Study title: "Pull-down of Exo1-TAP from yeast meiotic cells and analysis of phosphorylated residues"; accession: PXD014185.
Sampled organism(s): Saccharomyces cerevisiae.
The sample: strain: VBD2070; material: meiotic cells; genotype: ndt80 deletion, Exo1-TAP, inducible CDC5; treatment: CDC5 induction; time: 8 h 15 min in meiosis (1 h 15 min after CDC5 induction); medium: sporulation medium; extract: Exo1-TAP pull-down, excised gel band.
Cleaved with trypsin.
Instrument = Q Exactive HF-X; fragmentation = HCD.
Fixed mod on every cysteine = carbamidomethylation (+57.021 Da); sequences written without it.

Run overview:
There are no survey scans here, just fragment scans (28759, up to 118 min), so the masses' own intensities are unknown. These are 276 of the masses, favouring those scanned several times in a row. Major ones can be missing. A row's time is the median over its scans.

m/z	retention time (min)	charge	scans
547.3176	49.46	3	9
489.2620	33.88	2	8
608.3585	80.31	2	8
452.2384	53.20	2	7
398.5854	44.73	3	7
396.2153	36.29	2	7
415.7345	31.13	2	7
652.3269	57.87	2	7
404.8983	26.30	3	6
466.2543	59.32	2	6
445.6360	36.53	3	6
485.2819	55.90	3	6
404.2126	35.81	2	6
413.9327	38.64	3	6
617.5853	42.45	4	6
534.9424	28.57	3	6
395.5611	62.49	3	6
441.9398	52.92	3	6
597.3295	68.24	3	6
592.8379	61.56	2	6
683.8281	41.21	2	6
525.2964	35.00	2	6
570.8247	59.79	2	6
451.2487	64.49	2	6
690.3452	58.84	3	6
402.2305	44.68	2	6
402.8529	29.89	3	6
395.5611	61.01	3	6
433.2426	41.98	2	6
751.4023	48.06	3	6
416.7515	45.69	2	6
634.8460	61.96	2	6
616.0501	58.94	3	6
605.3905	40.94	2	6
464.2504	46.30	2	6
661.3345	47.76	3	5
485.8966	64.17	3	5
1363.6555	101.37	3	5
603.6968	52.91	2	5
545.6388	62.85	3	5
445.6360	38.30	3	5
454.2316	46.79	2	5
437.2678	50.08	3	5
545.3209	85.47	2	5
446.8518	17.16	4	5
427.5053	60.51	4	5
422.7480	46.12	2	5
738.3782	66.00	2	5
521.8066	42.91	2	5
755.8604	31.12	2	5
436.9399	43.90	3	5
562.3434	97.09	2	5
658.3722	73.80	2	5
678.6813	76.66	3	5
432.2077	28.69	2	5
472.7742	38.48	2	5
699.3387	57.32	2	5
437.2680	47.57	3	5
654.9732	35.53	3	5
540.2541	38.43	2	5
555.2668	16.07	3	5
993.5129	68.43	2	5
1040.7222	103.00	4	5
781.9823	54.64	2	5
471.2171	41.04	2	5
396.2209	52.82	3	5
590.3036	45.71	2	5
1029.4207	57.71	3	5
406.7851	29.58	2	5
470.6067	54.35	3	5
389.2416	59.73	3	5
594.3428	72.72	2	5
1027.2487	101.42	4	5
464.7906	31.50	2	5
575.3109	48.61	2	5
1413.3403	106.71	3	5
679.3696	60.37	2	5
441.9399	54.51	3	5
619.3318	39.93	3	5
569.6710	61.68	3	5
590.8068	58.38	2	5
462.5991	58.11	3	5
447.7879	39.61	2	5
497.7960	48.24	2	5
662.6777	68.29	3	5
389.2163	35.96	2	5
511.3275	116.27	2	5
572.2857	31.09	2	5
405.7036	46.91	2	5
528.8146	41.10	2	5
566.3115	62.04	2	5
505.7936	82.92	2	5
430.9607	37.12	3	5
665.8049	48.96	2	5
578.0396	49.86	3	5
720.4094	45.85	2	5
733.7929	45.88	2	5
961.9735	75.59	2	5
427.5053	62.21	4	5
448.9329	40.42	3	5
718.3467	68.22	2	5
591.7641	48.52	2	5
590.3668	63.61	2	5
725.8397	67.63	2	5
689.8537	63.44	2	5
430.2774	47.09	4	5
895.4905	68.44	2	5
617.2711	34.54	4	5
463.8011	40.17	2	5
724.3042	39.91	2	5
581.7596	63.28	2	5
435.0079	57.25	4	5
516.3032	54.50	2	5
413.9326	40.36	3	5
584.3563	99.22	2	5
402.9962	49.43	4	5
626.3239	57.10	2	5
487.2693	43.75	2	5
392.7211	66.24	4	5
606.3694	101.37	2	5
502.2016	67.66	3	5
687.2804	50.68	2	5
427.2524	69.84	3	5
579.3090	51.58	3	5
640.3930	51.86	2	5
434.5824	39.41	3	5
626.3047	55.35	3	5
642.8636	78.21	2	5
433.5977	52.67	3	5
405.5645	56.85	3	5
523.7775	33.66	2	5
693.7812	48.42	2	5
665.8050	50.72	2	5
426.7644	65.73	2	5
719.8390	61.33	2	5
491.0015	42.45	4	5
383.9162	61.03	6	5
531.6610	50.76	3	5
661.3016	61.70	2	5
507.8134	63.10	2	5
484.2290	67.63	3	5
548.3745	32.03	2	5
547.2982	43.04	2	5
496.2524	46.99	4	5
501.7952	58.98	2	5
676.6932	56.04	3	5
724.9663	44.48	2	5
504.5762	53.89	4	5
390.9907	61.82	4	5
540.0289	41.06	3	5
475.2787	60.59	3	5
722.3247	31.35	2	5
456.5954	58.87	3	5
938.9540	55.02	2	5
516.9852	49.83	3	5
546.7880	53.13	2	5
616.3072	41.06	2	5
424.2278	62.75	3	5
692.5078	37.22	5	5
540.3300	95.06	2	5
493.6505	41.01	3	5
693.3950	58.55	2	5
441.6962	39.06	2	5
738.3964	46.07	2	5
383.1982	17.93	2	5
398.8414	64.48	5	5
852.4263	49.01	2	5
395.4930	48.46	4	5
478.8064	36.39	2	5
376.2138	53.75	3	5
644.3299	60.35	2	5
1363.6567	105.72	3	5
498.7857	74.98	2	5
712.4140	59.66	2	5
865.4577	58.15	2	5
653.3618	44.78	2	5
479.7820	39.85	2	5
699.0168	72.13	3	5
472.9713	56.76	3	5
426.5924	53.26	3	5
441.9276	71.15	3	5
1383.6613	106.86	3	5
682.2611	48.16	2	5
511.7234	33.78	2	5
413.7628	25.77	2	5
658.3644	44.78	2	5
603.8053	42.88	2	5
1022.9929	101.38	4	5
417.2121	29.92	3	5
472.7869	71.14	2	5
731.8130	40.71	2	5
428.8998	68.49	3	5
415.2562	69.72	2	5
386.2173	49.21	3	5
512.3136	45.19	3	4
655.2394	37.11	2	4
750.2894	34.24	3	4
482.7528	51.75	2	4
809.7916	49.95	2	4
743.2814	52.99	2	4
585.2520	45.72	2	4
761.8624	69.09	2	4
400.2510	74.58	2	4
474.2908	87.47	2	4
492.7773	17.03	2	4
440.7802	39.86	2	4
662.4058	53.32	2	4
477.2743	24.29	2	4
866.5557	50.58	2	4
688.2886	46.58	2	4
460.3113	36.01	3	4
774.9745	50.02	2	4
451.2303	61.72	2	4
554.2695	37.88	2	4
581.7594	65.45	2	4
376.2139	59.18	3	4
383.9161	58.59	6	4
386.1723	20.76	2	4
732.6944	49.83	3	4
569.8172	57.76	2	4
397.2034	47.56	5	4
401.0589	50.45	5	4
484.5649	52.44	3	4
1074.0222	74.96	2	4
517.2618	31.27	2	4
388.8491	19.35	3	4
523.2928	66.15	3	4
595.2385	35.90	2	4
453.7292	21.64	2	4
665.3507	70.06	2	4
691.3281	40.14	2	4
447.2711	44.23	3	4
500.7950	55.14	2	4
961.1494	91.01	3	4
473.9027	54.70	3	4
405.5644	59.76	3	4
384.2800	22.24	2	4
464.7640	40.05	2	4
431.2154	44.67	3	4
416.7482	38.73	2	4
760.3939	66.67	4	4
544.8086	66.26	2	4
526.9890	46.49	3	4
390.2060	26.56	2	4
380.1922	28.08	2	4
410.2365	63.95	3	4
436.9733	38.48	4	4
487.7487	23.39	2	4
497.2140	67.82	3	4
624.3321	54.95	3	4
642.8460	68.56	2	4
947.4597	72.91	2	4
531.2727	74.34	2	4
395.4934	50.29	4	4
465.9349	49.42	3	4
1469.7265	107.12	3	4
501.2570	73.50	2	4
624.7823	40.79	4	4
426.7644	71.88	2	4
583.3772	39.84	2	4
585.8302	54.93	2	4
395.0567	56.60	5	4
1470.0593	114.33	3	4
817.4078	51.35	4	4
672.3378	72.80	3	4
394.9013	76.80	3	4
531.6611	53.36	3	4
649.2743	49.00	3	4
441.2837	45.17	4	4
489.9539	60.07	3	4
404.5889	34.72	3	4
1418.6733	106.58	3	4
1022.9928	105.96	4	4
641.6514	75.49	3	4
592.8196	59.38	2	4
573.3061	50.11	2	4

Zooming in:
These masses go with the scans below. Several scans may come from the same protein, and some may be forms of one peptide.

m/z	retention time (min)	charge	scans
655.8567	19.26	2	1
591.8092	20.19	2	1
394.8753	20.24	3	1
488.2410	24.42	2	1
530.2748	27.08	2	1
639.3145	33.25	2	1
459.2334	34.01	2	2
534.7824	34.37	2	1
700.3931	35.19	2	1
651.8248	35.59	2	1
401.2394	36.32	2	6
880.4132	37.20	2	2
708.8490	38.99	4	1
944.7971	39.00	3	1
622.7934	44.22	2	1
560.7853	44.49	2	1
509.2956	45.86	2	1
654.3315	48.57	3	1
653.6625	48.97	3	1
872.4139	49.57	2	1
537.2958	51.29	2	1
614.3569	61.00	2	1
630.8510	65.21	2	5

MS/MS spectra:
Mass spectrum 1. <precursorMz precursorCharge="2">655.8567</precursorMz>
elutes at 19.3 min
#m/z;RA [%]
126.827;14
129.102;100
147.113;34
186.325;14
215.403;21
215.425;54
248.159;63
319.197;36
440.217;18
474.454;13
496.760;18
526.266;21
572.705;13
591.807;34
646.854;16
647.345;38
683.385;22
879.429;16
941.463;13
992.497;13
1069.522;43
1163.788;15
Fragment assignments: 147.113 (y1), 248.159 (y2), 319.197 (y3), 683.385 (y6), 1069.522 (y9), 591.807 (y10^2+), 879.429 (b7), 440.217 (b7^2+), 496.760 (b8^2+), 129.102 (y1-18), 526.266 (y9-18^2+), 646.854 (precursor-18^2+), 647.345 (precursor-17^2+)
Peptide: KLEEQHNIATK (confident)

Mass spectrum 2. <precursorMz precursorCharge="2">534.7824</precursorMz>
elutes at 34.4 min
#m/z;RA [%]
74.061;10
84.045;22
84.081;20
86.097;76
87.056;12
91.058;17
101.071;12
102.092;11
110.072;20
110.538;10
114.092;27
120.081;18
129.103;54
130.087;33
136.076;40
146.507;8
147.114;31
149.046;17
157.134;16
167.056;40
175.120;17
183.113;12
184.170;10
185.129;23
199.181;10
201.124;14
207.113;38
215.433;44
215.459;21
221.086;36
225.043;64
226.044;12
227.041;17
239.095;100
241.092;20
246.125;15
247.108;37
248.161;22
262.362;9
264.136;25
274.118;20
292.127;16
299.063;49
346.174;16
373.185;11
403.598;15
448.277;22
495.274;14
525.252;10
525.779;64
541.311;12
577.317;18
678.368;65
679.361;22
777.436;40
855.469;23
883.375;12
Fragment assignments: 147.114 (y1), 248.161 (y2), 448.277 (y4), 577.317 (y5), 678.368 (y6), 777.436 (y7), 292.127 (b2), 129.103 (y1-18), 130.087 (y1-17), 274.118 (b2-18), 373.185 (b3-18), 101.071 (a1), 264.136 (a2), 525.779 (precursor-18^2+), 74.061 (immonium T), 84.045 (immonium E-18), 84.081 (immonium K-17), 86.097 (immonium L/I), 136.076 (immonium Y)
Peptide: QYVTESLTK (confident)

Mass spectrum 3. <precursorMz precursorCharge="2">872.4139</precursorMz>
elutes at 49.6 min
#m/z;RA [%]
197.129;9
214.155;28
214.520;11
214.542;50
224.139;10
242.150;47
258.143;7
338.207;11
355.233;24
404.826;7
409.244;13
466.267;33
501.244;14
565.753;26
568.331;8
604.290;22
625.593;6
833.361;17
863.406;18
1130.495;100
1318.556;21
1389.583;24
Fragment assignments: 604.290 (y6), 833.361 (y9), 1130.495 (y12), 565.753 (y12^2+), 1318.556 (y14), 1389.583 (y15), 242.150 (b2), 355.233 (b3), 258.143 (y2-18), 224.139 (b2-18), 338.207 (b3-17), 409.244 (b4-17), 466.267 (b5-17), 214.155 (a2), 863.406 (precursor-18^2+)
Peptide: QLIAGMPAEGGDGEAAEK (fairly confident)

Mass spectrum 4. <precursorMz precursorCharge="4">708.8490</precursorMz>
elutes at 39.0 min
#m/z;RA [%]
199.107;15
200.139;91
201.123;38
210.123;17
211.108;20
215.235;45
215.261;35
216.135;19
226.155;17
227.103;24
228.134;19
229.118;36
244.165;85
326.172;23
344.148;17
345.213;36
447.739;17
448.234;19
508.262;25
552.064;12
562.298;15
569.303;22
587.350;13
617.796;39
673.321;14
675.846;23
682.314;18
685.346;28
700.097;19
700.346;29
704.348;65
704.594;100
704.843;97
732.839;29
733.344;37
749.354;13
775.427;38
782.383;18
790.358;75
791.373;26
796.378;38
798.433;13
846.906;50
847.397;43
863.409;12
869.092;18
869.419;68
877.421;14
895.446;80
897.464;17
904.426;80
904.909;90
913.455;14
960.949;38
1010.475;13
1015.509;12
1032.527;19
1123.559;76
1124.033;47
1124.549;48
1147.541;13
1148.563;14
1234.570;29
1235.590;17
Fragment assignments: 244.165 (y2), 345.213 (y3), 587.350 (y5), 775.427 (y7), 1032.527 (y9), 1147.541 (y10), 1234.570 (y11), 617.796 (y11^2+), 682.314 (y12^2+), 732.839 (y13^2+), 790.358 (y14^2+), 846.906 (y15^2+), 904.426 (y16^2+), 960.949 (y17^2+), 1010.475 (y18^2+), 1123.559 (y20^2+), 749.354 (y20^3+), 869.092 (y24^3+), 228.134 (b2), 226.155 (y2-18), 1015.509 (y9-17), 508.262 (y9-17^2+), 673.321 (y12-18^2+), 210.123 (b2-18), 211.108 (b2-17), 569.303 (b6-18), 796.378 (b8-17), 895.446 (b9-17), 447.739 (b9-18^2+), 448.234 (b9-17^2+), 675.846 (b13-18^2+), 791.373 (b15-17^2+), 1235.590 (b23-18^2+), 200.139 (a2), 704.348 (precursor-18^4+), 704.594 (precursor-17^4+), 199.107 (internal TP), 201.123 (internal EV-28), 216.135 (internal SK), 227.103 (internal PE), 229.118 (internal EV), 326.172 (internal PEV), 704.843 (precursor-17^4+ 13C), 733.344 (y13^2+ 13C)
Peptide: QVGSSKPEVIDLDTESDQESTNKTPK (confident)

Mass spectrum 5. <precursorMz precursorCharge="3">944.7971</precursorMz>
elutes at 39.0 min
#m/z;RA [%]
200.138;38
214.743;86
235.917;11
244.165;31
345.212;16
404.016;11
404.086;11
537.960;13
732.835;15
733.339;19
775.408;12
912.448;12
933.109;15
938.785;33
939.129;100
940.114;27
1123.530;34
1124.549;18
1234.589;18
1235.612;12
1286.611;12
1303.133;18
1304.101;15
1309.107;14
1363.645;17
The same neutral mass as scan 4, at another charge and at about the same time. Shared peaks include that scan's y2, y3, y11 and y13^2+.
Fragment assignments: 244.165 (y2), 345.212 (y3), 1234.589 (y11), 1363.645 (y12), 732.835 (y13^2+), 1303.133 (y24^2+), 1123.530 (b21^2+), 1286.611 (b24-17^2+), 200.138 (a2), 938.785 (precursor-18^3+), 939.129 (precursor-17^3+), 733.339 (y13^2+ 13C)
Peptide: QVGSSKPEVIDLDTESDQESTNKTPK (fairly confident)

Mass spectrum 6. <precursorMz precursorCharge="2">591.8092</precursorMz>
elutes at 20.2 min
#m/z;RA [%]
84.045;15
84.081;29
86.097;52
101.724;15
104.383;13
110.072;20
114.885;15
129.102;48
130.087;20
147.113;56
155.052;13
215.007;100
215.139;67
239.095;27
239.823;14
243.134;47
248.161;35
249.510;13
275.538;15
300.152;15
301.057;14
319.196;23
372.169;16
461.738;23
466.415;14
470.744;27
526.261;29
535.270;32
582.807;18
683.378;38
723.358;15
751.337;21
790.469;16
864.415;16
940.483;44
Against scan 1, this peptide measures about 128.10 Da lighter. Shared peaks include scan 1's y1, y2, y3 and y6. Shifted by that mass: that scan's b7 to 751.337 (b6 here).
Fragment assignments: 147.113 (y1), 248.161 (y2), 319.196 (y3), 683.378 (y6), 940.483 (y8), 470.744 (y8^2+), 535.270 (y9^2+), 243.134 (b2), 372.169 (b3), 751.337 (b6), 864.415 (b7), 129.102 (y1-18), 130.087 (y1-17), 461.738 (y8-18^2+), 526.261 (y9-18^2+), 215.139 (a2), 582.807 (precursor-18^2+), 84.045 (immonium E-18), 84.081 (immonium K-17), 86.097 (immonium L/I), 110.072 (immonium H)
Peptide: LEEQHNIATK (confident)

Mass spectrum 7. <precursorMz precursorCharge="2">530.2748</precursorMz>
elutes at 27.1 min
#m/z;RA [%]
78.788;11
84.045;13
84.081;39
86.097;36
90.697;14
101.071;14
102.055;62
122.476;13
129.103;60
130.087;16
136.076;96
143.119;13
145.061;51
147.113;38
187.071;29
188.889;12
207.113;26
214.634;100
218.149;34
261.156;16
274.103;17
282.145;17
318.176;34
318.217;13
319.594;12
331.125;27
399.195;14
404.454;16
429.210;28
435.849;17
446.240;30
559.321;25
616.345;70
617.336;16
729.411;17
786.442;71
Fragment assignments: 147.113 (y1), 261.156 (y2), 318.176 (y3), 446.240 (y4), 559.321 (y5), 616.345 (y6), 729.411 (y7), 786.442 (y8), 145.061 (b2), 274.103 (b3), 331.125 (b4), 129.103 (y1-18), 130.087 (y1-17), 429.210 (y4-17), 187.071 (internal GE), 84.045 (immonium E-18), 84.081 (immonium K-17), 86.097 (immonium L/I), 101.071 (immonium Q), 102.055 (immonium E)
Peptide: SGEGLGIQGNK (confident)

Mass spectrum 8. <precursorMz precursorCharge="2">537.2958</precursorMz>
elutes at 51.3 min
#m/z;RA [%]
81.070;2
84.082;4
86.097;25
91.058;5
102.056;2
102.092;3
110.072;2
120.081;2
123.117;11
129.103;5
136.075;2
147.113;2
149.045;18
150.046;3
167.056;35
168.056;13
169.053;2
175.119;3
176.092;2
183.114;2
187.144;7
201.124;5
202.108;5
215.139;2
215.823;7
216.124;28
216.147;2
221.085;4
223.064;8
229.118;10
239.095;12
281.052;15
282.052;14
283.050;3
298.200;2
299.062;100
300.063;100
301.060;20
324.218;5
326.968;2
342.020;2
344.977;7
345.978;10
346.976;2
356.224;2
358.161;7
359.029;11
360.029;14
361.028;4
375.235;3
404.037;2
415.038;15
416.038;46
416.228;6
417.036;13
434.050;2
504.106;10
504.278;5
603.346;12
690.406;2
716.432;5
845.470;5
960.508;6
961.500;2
Fragment assignments: 175.119 (y1), 375.235 (y3), 504.278 (y4), 603.346 (y5), 716.432 (y6), 845.470 (y7), 960.508 (y8), 229.118 (b2), 358.161 (b3), 201.124 (a2), 86.097 (immonium L/I), 102.056 (immonium E)
Peptide: IDEIVEISR (fairly confident)

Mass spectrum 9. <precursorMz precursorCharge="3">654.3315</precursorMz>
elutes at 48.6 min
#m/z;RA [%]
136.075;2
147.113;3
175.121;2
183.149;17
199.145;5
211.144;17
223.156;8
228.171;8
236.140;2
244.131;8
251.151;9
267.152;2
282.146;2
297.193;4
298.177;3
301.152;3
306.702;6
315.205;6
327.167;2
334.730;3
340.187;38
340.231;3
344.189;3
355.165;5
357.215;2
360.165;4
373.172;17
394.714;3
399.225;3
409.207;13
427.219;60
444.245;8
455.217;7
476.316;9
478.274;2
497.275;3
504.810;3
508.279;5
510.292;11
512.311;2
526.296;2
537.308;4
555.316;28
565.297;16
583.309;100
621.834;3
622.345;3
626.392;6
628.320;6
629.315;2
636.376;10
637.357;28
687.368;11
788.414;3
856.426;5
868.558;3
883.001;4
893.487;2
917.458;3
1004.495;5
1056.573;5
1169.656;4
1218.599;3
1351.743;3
Fragment assignments: 147.113 (y1), 687.368 (y6), 344.189 (y6^2+), 788.414 (y7), 394.714 (y7^2+), 917.458 (y8), 1004.495 (y9), 1218.599 (y11), 628.320 (b6), 856.426 (b8), 444.245 (y4-17)
Peptide: MPVSNVIDVSETPEGEKK with an M+2 precursor (fairly confident)

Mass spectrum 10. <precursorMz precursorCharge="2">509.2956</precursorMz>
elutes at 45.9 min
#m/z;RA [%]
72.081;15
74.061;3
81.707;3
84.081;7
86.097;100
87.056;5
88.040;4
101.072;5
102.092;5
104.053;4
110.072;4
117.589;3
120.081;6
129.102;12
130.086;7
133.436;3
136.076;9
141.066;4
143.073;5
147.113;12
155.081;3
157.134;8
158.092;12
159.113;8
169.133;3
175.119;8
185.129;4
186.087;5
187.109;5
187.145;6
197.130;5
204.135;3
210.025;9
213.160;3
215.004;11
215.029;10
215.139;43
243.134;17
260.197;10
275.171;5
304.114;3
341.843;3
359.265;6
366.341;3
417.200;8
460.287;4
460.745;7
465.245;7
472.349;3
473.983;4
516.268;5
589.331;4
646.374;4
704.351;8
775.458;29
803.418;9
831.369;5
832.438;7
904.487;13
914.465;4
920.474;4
Fragment assignments: 147.113 (y1), 260.197 (y2), 359.265 (y3), 472.349 (y4), 775.458 (y7), 243.134 (b2), 129.102 (y1-18), 130.086 (y1-17), 215.139 (a2), 213.160 (internal IV), 304.114 (internal STD), 417.200 (internal STDI), 72.081 (immonium V), 74.061 (immonium T), 84.081 (immonium K-17), 86.097 (immonium L/I), 88.040 (immonium D)
Peptide: IESTDIVLK (fairly confident)

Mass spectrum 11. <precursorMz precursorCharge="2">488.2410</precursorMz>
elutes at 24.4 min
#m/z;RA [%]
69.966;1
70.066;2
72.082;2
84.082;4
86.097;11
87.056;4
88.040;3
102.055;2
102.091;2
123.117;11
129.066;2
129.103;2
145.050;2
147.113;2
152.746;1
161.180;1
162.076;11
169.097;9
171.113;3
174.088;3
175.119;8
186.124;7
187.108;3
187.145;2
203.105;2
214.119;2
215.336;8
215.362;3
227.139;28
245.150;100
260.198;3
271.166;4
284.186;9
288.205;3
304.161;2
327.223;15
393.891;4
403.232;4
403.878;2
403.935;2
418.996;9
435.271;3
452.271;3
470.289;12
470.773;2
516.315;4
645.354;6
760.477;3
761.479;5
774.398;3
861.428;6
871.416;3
Fragment assignments: 175.119 (y1), 304.161 (y2), 403.232 (y3), 516.315 (y4), 645.354 (y5), 774.398 (y6), 861.428 (y7), 87.056 (a1), 174.088 (a2), 72.082 (immonium V), 86.097 (immonium L/I), 102.055 (immonium E)
Peptide: NSEEIVER (fairly confident)

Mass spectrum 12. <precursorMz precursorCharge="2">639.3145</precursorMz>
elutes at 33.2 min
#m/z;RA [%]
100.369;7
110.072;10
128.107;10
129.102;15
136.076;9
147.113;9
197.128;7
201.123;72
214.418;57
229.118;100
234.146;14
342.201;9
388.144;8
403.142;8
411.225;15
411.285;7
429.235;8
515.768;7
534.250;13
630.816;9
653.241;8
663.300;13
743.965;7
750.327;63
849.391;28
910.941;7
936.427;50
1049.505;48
Fragment assignments: 147.113 (y1), 234.146 (y2), 534.250 (y5), 663.300 (y6), 750.327 (y7), 849.391 (y8), 936.427 (y9), 1049.505 (y10), 229.118 (b2), 342.201 (b3), 429.235 (b4), 129.102 (y1-18), 411.225 (b4-18), 201.123 (a2), 388.144 (internal SEGN)
Peptide: VELSVSEGNESK (confident)

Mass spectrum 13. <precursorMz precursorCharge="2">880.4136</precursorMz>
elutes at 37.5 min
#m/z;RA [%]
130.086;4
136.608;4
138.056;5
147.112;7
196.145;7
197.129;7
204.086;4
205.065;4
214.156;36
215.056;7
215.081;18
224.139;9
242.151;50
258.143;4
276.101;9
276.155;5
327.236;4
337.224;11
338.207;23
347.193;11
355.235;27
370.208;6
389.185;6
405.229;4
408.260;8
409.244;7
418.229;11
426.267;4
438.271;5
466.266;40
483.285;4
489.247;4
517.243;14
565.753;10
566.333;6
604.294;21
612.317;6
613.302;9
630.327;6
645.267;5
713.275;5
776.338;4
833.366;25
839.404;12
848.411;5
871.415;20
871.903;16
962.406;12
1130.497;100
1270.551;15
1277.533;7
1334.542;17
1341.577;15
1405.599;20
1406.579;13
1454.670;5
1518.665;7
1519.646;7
Relative to scan 3, this peptide measures about 16.00 Da heavier. Recurring here: scan 3's b2, b3, y6, y9, y12 and y12^2+. Shifted by that mass: scan 3's y14 to 1334.542, y15 to 1405.599.
Fragment assignments: 147.112 (y1), 276.155 (y2), 347.193 (y3), 418.229 (y4), 604.294 (y6), 776.338 (y8), 833.366 (y9), 962.406 (y10), 1130.497 (y12), 565.753 (y12^2+), 1277.533 (y13), 1334.542 (y14), 1405.599 (y15), 1518.665 (y16), 242.151 (b2), 355.235 (b3), 426.267 (b4), 483.285 (b5), 630.327 (b6), 130.086 (y1-17), 258.143 (y2-18), 1270.551 (y14-64), 1454.670 (y16-64), 224.139 (b2-18), 337.224 (b3-18), 338.207 (b3-17), 408.260 (b4-18), 409.244 (b4-17), 466.266 (b5-17), 566.333 (b6-64), 612.317 (b6-18), 613.302 (b6-17), 214.156 (a2), 327.236 (a3), 848.411 (precursor-64^2+), 871.415 (precursor-18^2+), 871.903 (precursor-17^2+), 205.065 (internal GM(ox)), 276.101 (internal AGM(ox)), 389.185 (internal IAGM(ox))
Peptide: QLIAGM(ox)PAEGGDGEAAEK (confident)

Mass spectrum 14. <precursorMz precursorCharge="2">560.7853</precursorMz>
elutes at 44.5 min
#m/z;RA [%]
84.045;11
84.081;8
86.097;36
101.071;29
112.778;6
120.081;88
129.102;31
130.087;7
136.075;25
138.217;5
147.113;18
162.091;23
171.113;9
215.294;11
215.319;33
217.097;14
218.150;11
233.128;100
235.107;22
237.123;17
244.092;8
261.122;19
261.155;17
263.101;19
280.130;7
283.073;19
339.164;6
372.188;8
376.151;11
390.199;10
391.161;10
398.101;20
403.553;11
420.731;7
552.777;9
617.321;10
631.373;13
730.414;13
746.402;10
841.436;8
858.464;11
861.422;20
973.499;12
Fragment assignments: 147.113 (y1), 261.155 (y2), 390.199 (y3), 617.321 (y5), 730.414 (y6), 858.464 (y7), 973.499 (y8), 263.101 (b2), 391.161 (b3), 129.102 (y1-18), 130.087 (y1-17), 372.188 (y3-18), 841.436 (y7-17), 420.731 (y7-18^2+), 235.107 (a2), 84.045 (immonium E-18), 84.081 (immonium K-17), 86.097 (immonium L/I), 101.071 (immonium Q), 120.081 (immonium F)
Peptide: FDQLNLENK (confident)

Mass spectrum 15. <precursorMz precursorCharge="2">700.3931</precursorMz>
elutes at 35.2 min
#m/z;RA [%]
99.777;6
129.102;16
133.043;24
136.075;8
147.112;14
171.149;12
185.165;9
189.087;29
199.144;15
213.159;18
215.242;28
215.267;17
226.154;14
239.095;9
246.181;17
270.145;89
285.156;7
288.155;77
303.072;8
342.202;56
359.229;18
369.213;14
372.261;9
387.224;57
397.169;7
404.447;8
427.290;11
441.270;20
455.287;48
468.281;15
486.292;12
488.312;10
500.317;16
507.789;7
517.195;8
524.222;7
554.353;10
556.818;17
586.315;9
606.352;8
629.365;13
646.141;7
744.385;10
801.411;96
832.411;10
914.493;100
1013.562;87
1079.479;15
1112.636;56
Fragment assignments: 147.112 (y1), 372.261 (y3), 500.317 (y5), 629.365 (y6), 744.385 (y7), 801.411 (y8), 914.493 (y9), 1013.562 (y10), 1112.636 (y11), 556.818 (y11^2+), 606.352 (y12^2+), 189.087 (b2), 288.155 (b3), 387.224 (b4), 486.292 (b5), 129.102 (y1-18), 270.145 (b3-18), 369.213 (b4-18), 468.281 (b5-18), 359.229 (a4), 171.149 (internal VV-28), 185.165 (internal VL-28), 199.144 (internal VV), 213.159 (internal VL), 226.154 (internal PK)
Peptide: TSVVVLGDEAGPKK (confident)

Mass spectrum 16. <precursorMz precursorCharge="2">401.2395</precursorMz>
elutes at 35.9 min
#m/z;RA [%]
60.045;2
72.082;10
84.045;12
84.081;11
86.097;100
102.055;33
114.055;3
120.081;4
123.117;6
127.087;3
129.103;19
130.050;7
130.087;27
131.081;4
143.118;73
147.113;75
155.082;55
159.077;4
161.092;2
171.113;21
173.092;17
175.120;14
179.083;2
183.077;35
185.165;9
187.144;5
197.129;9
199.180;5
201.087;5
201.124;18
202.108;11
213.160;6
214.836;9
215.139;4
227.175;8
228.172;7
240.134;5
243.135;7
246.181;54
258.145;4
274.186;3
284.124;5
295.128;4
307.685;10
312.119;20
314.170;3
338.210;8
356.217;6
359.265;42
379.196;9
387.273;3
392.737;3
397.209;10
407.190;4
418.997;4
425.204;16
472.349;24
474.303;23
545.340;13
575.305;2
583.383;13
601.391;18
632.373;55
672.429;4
Fragment assignments: 147.113 (y1), 246.181 (y2), 359.265 (y3), 472.349 (y4), 601.391 (y5), 672.429 (y6), 201.087 (b2), 129.103 (y1-18), 130.087 (y1-17), 228.172 (y2-18), 583.383 (y5-18), 183.077 (b2-18), 312.119 (b3-18), 425.204 (b4-18), 102.055 (a1), 173.092 (a2), 185.165 (internal LV-28), 199.180 (internal LL-28), 213.160 (internal LV), 215.139 (internal EL-28), 227.175 (internal LL), 243.135 (internal EL), 314.170 (internal AEL), 338.210 (internal ELL-18), 356.217 (internal ELL), 72.082 (immonium V), 84.045 (immonium E-18), 84.081 (immonium K-17), 86.097 (immonium L/I)
Peptide: EAELLVK (confident)

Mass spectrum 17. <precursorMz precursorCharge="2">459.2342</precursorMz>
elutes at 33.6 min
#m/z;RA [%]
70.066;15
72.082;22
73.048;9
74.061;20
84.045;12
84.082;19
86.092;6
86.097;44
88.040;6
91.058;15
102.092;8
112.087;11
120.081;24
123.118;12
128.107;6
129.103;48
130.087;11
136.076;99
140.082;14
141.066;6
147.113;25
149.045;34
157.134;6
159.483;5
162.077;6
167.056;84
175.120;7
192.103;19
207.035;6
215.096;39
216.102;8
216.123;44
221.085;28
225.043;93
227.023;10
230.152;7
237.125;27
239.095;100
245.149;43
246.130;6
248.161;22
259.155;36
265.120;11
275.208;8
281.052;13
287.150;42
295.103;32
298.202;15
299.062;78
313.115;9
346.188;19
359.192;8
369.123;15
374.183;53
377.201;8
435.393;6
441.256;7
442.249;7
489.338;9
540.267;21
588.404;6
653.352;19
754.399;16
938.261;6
Fragment assignments: 147.113 (y1), 248.161 (y2), 377.201 (y3), 540.267 (y4), 653.352 (y5), 754.399 (y6), 265.120 (b2), 129.103 (y1-18), 130.087 (y1-17), 230.152 (y2-18), 359.192 (y3-18), 237.125 (a2), 74.061 (immonium T), 84.045 (immonium E-18), 84.082 (immonium K-17), 86.097 (immonium L/I), 136.076 (immonium Y)
Peptide: YTLYETK (confident)

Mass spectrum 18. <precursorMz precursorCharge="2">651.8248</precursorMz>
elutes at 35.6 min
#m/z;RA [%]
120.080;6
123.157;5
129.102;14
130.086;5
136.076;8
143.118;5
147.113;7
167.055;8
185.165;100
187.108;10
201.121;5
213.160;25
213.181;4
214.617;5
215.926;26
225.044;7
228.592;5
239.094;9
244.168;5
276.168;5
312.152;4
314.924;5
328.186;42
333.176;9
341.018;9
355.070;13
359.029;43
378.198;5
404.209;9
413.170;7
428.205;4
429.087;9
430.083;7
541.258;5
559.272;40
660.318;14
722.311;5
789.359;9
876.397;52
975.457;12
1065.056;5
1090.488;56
Fragment assignments: 147.113 (y1), 333.176 (y3), 559.272 (y5), 660.318 (y6), 789.359 (y7), 876.397 (y8), 975.457 (y9), 1090.488 (y10), 213.160 (b2), 328.186 (b3), 129.102 (y1-18), 130.086 (y1-17), 541.258 (y5-18), 185.165 (a2), 187.108 (internal VS)
Peptide: VIDVSETPEGEK (confident)

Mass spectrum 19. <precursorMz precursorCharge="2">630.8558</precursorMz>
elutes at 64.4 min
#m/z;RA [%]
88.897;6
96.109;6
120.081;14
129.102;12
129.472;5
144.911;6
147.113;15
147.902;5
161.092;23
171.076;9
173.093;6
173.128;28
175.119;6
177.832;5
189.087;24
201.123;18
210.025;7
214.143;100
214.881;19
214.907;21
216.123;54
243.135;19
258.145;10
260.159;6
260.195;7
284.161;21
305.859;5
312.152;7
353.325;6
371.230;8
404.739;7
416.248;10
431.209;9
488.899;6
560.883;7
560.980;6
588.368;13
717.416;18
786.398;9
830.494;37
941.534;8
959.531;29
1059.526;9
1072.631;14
Fragment assignments: 147.113 (y1), 260.195 (y2), 588.368 (y5), 717.416 (y6), 830.494 (y7), 959.531 (y8), 1072.631 (y9), 189.087 (b2), 431.209 (b4), 129.102 (y1-18), 371.230 (y3-17), 941.534 (y8-18), 171.076 (b2-18), 284.161 (b3-18), 161.092 (a2)
Peptide: TSLELESLQLK (confident)

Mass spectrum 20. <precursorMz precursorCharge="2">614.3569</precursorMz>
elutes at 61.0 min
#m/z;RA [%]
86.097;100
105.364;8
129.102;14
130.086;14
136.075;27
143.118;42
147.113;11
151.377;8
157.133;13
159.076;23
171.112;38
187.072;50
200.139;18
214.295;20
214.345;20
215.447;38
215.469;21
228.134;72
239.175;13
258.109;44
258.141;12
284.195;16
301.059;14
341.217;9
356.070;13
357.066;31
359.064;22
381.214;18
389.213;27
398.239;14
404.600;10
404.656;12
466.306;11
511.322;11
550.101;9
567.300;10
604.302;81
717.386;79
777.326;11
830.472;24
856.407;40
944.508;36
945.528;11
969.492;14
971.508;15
Fragment assignments: 147.113 (y1), 389.213 (y3), 604.302 (y5), 717.386 (y6), 830.472 (y7), 944.508 (y8), 171.112 (b2), 284.195 (b3), 398.239 (b4), 511.322 (b5), 129.102 (y1-18), 130.086 (y1-17), 258.141 (y2-17), 381.214 (b4-17), 143.118 (a2), 200.139 (internal LN-28), 228.134 (internal LN), 341.217 (internal ILN), 86.097 (immonium L/I)
Peptide: GILNIISQNQK (confident)

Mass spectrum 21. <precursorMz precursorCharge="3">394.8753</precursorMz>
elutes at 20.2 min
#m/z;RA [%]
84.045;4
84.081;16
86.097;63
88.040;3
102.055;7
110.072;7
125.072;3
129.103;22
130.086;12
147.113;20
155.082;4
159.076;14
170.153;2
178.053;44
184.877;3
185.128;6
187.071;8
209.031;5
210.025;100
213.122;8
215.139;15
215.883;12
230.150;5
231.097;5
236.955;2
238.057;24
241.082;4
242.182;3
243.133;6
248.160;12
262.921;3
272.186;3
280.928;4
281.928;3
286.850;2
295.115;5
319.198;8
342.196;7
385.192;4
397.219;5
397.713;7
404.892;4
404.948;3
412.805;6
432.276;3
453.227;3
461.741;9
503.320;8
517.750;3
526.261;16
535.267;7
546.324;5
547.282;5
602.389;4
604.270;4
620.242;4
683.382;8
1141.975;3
Same neutral mass as scan 6, at another charge and at about the same time. Recurring here: that scan's b2, y1, y2, y3, y6 and y9^2+.
Fragment assignments: 147.113 (y1), 248.160 (y2), 319.198 (y3), 432.276 (y4), 546.324 (y5), 683.382 (y6), 342.196 (y6^2+), 535.267 (y9^2+), 243.133 (b2), 129.103 (y1-18), 130.086 (y1-17), 230.150 (y2-18), 397.219 (y7-18^2+), 397.713 (y7-17^2+), 461.741 (y8-18^2+), 526.261 (y9-18^2+), 215.139 (a2), 84.045 (immonium E-18), 84.081 (immonium K-17), 86.097 (immonium L/I), 102.055 (immonium E), 110.072 (immonium H)
Peptide: LEEQHNIATK (confident)

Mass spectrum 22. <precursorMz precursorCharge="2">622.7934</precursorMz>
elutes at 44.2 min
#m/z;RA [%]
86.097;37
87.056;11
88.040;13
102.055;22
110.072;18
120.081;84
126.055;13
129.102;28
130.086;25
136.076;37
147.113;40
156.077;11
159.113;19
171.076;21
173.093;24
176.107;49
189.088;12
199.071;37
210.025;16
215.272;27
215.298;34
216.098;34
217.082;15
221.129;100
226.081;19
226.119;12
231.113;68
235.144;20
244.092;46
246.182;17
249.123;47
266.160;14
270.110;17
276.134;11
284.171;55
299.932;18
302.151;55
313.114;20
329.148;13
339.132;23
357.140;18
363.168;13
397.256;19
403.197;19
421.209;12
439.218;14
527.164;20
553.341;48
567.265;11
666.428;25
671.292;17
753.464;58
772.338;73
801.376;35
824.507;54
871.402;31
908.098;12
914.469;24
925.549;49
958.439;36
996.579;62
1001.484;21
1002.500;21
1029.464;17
Fragment assignments: 147.113 (y1), 439.218 (y3), 801.376 (y6), 914.469 (y7), 1001.484 (y8), 244.092 (b2), 129.102 (y1-18), 130.086 (y1-17), 421.209 (y3-18), 226.081 (b2-18), 313.114 (b3-18), 87.056 (a1), 216.098 (a2), 363.168 (internal SFQ), 86.097 (immonium L/I), 102.055 (immonium E), 120.081 (immonium F), 136.076 (immonium Y)
Peptide: NESLSFQYEK (fairly confident)
Further peaks fit a co-eluting peptide: FTATASLGVIHK (2+), giving 249.123 (b2), 284.171 (y2), 397.256 (y3), 553.341 (y5), 666.428 (y6), 753.464 (y7), 925.549 (y9), 996.579 (y10)

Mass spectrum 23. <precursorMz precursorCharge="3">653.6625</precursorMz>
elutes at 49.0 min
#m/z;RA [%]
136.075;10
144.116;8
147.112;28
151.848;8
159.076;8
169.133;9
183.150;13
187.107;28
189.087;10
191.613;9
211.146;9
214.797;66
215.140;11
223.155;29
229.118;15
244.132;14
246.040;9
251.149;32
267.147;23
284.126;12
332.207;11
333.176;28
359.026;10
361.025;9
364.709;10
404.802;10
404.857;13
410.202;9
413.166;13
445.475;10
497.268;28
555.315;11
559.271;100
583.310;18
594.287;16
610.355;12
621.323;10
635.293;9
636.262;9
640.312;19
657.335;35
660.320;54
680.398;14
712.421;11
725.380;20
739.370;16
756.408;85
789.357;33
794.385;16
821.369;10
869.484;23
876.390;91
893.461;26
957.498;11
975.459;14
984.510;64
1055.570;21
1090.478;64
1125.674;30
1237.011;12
Against scan 18, the neutral mass is about 656.33 Da heavier. Shared peaks include scan 18's y1, y3, y5, y6, y7, y8, y9 and y10. Moved by the same mass: scan 18's b2 to 869.484 (b8 here), b3 to 984.510 (b9 here).
Fragment assignments: 147.112 (y1), 333.176 (y3), 559.271 (y5), 660.320 (y6), 789.357 (y7), 876.390 (y8), 975.459 (y9), 1090.478 (y10), 657.335 (b6), 756.408 (b7), 869.484 (b8), 984.510 (b9), 640.312 (b6-17), 739.370 (b7-17), 187.107 (internal VS), 229.118 (internal ID), 413.166 (internal PEGE), 497.268 (internal PVSNV), 610.355 (internal PVSNVI)
Peptide: KMPVSNVIDVSETPEGEK (confident)

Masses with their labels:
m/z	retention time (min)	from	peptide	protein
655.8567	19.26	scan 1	KLEEQHNIATK	RFC1
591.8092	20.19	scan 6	LEEQHNIATK	RFC1
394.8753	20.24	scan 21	LEEQHNIATK	RFC1
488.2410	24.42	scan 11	NSEEIVER	SQS1
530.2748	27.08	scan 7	SGEGLGIQGNK	SQS1
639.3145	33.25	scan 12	VELSVSEGNESK	SQS1
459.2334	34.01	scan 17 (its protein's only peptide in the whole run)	YTLYETK	FIG4 (rests on one peptide)
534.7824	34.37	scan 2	QYVTESLTK	SGD1
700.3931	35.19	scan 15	TSVVVLGDEAGPKK	RFC1
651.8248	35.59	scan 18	VIDVSETPEGEK	RFC1
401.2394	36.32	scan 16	EAELLVK	RFC1
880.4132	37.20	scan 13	QLIAGM(ox)PAEGGDGEAAEK	RFC1
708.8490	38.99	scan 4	QVGSSKPEVIDLDTESDQESTNKTPK	RFC1
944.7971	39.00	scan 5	QVGSSKPEVIDLDTESDQESTNKTPK	RFC1
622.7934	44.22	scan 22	NESLSFQYEK	SLK19
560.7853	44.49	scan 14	FDQLNLENK	SLK19
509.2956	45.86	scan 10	IESTDIVLK	SLK19
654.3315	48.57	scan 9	MPVSNVIDVSETPEGEKK with an M+2 precursor	RFC1
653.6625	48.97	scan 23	KMPVSNVIDVSETPEGEK	RFC1
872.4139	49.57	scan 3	QLIAGMPAEGGDGEAAEK	RFC1
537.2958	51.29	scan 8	IDEIVEISR	HFD1
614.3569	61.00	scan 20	GILNIISQNQK	SGD1
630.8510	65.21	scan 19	TSLELESLQLK	SLK19

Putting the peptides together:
- Scans 1, 3, 4, 5, 6, 9, 13, 15, 16, 18, 21 and 23: 9 peptides of Replication factor C subunit 1 (RFC1, P38630). These scans cover residues 25-69, 196-209, 228-245 and 249-266 of its 861 residues.
- Scans 2 and 20: 2 peptides of Suppressor of glycerol defect protein 1 (SGD1, Q06132). These scans cover residues 367-386 of its 899 residues.
- Scans 7, 11 and 12: 3 peptides of Protein SQS1 (SQS1, P53866). These scans cover residues 148-155, 250-261 and 735-745 of its 767 residues.
- Scans 10, 14, 19 and 22: 4 peptides of Kinetochore protein SLK19 (SLK19, Q08581). These scans cover residues 334-343, 471-479, 644-654 and 781-789 of its 821 residues.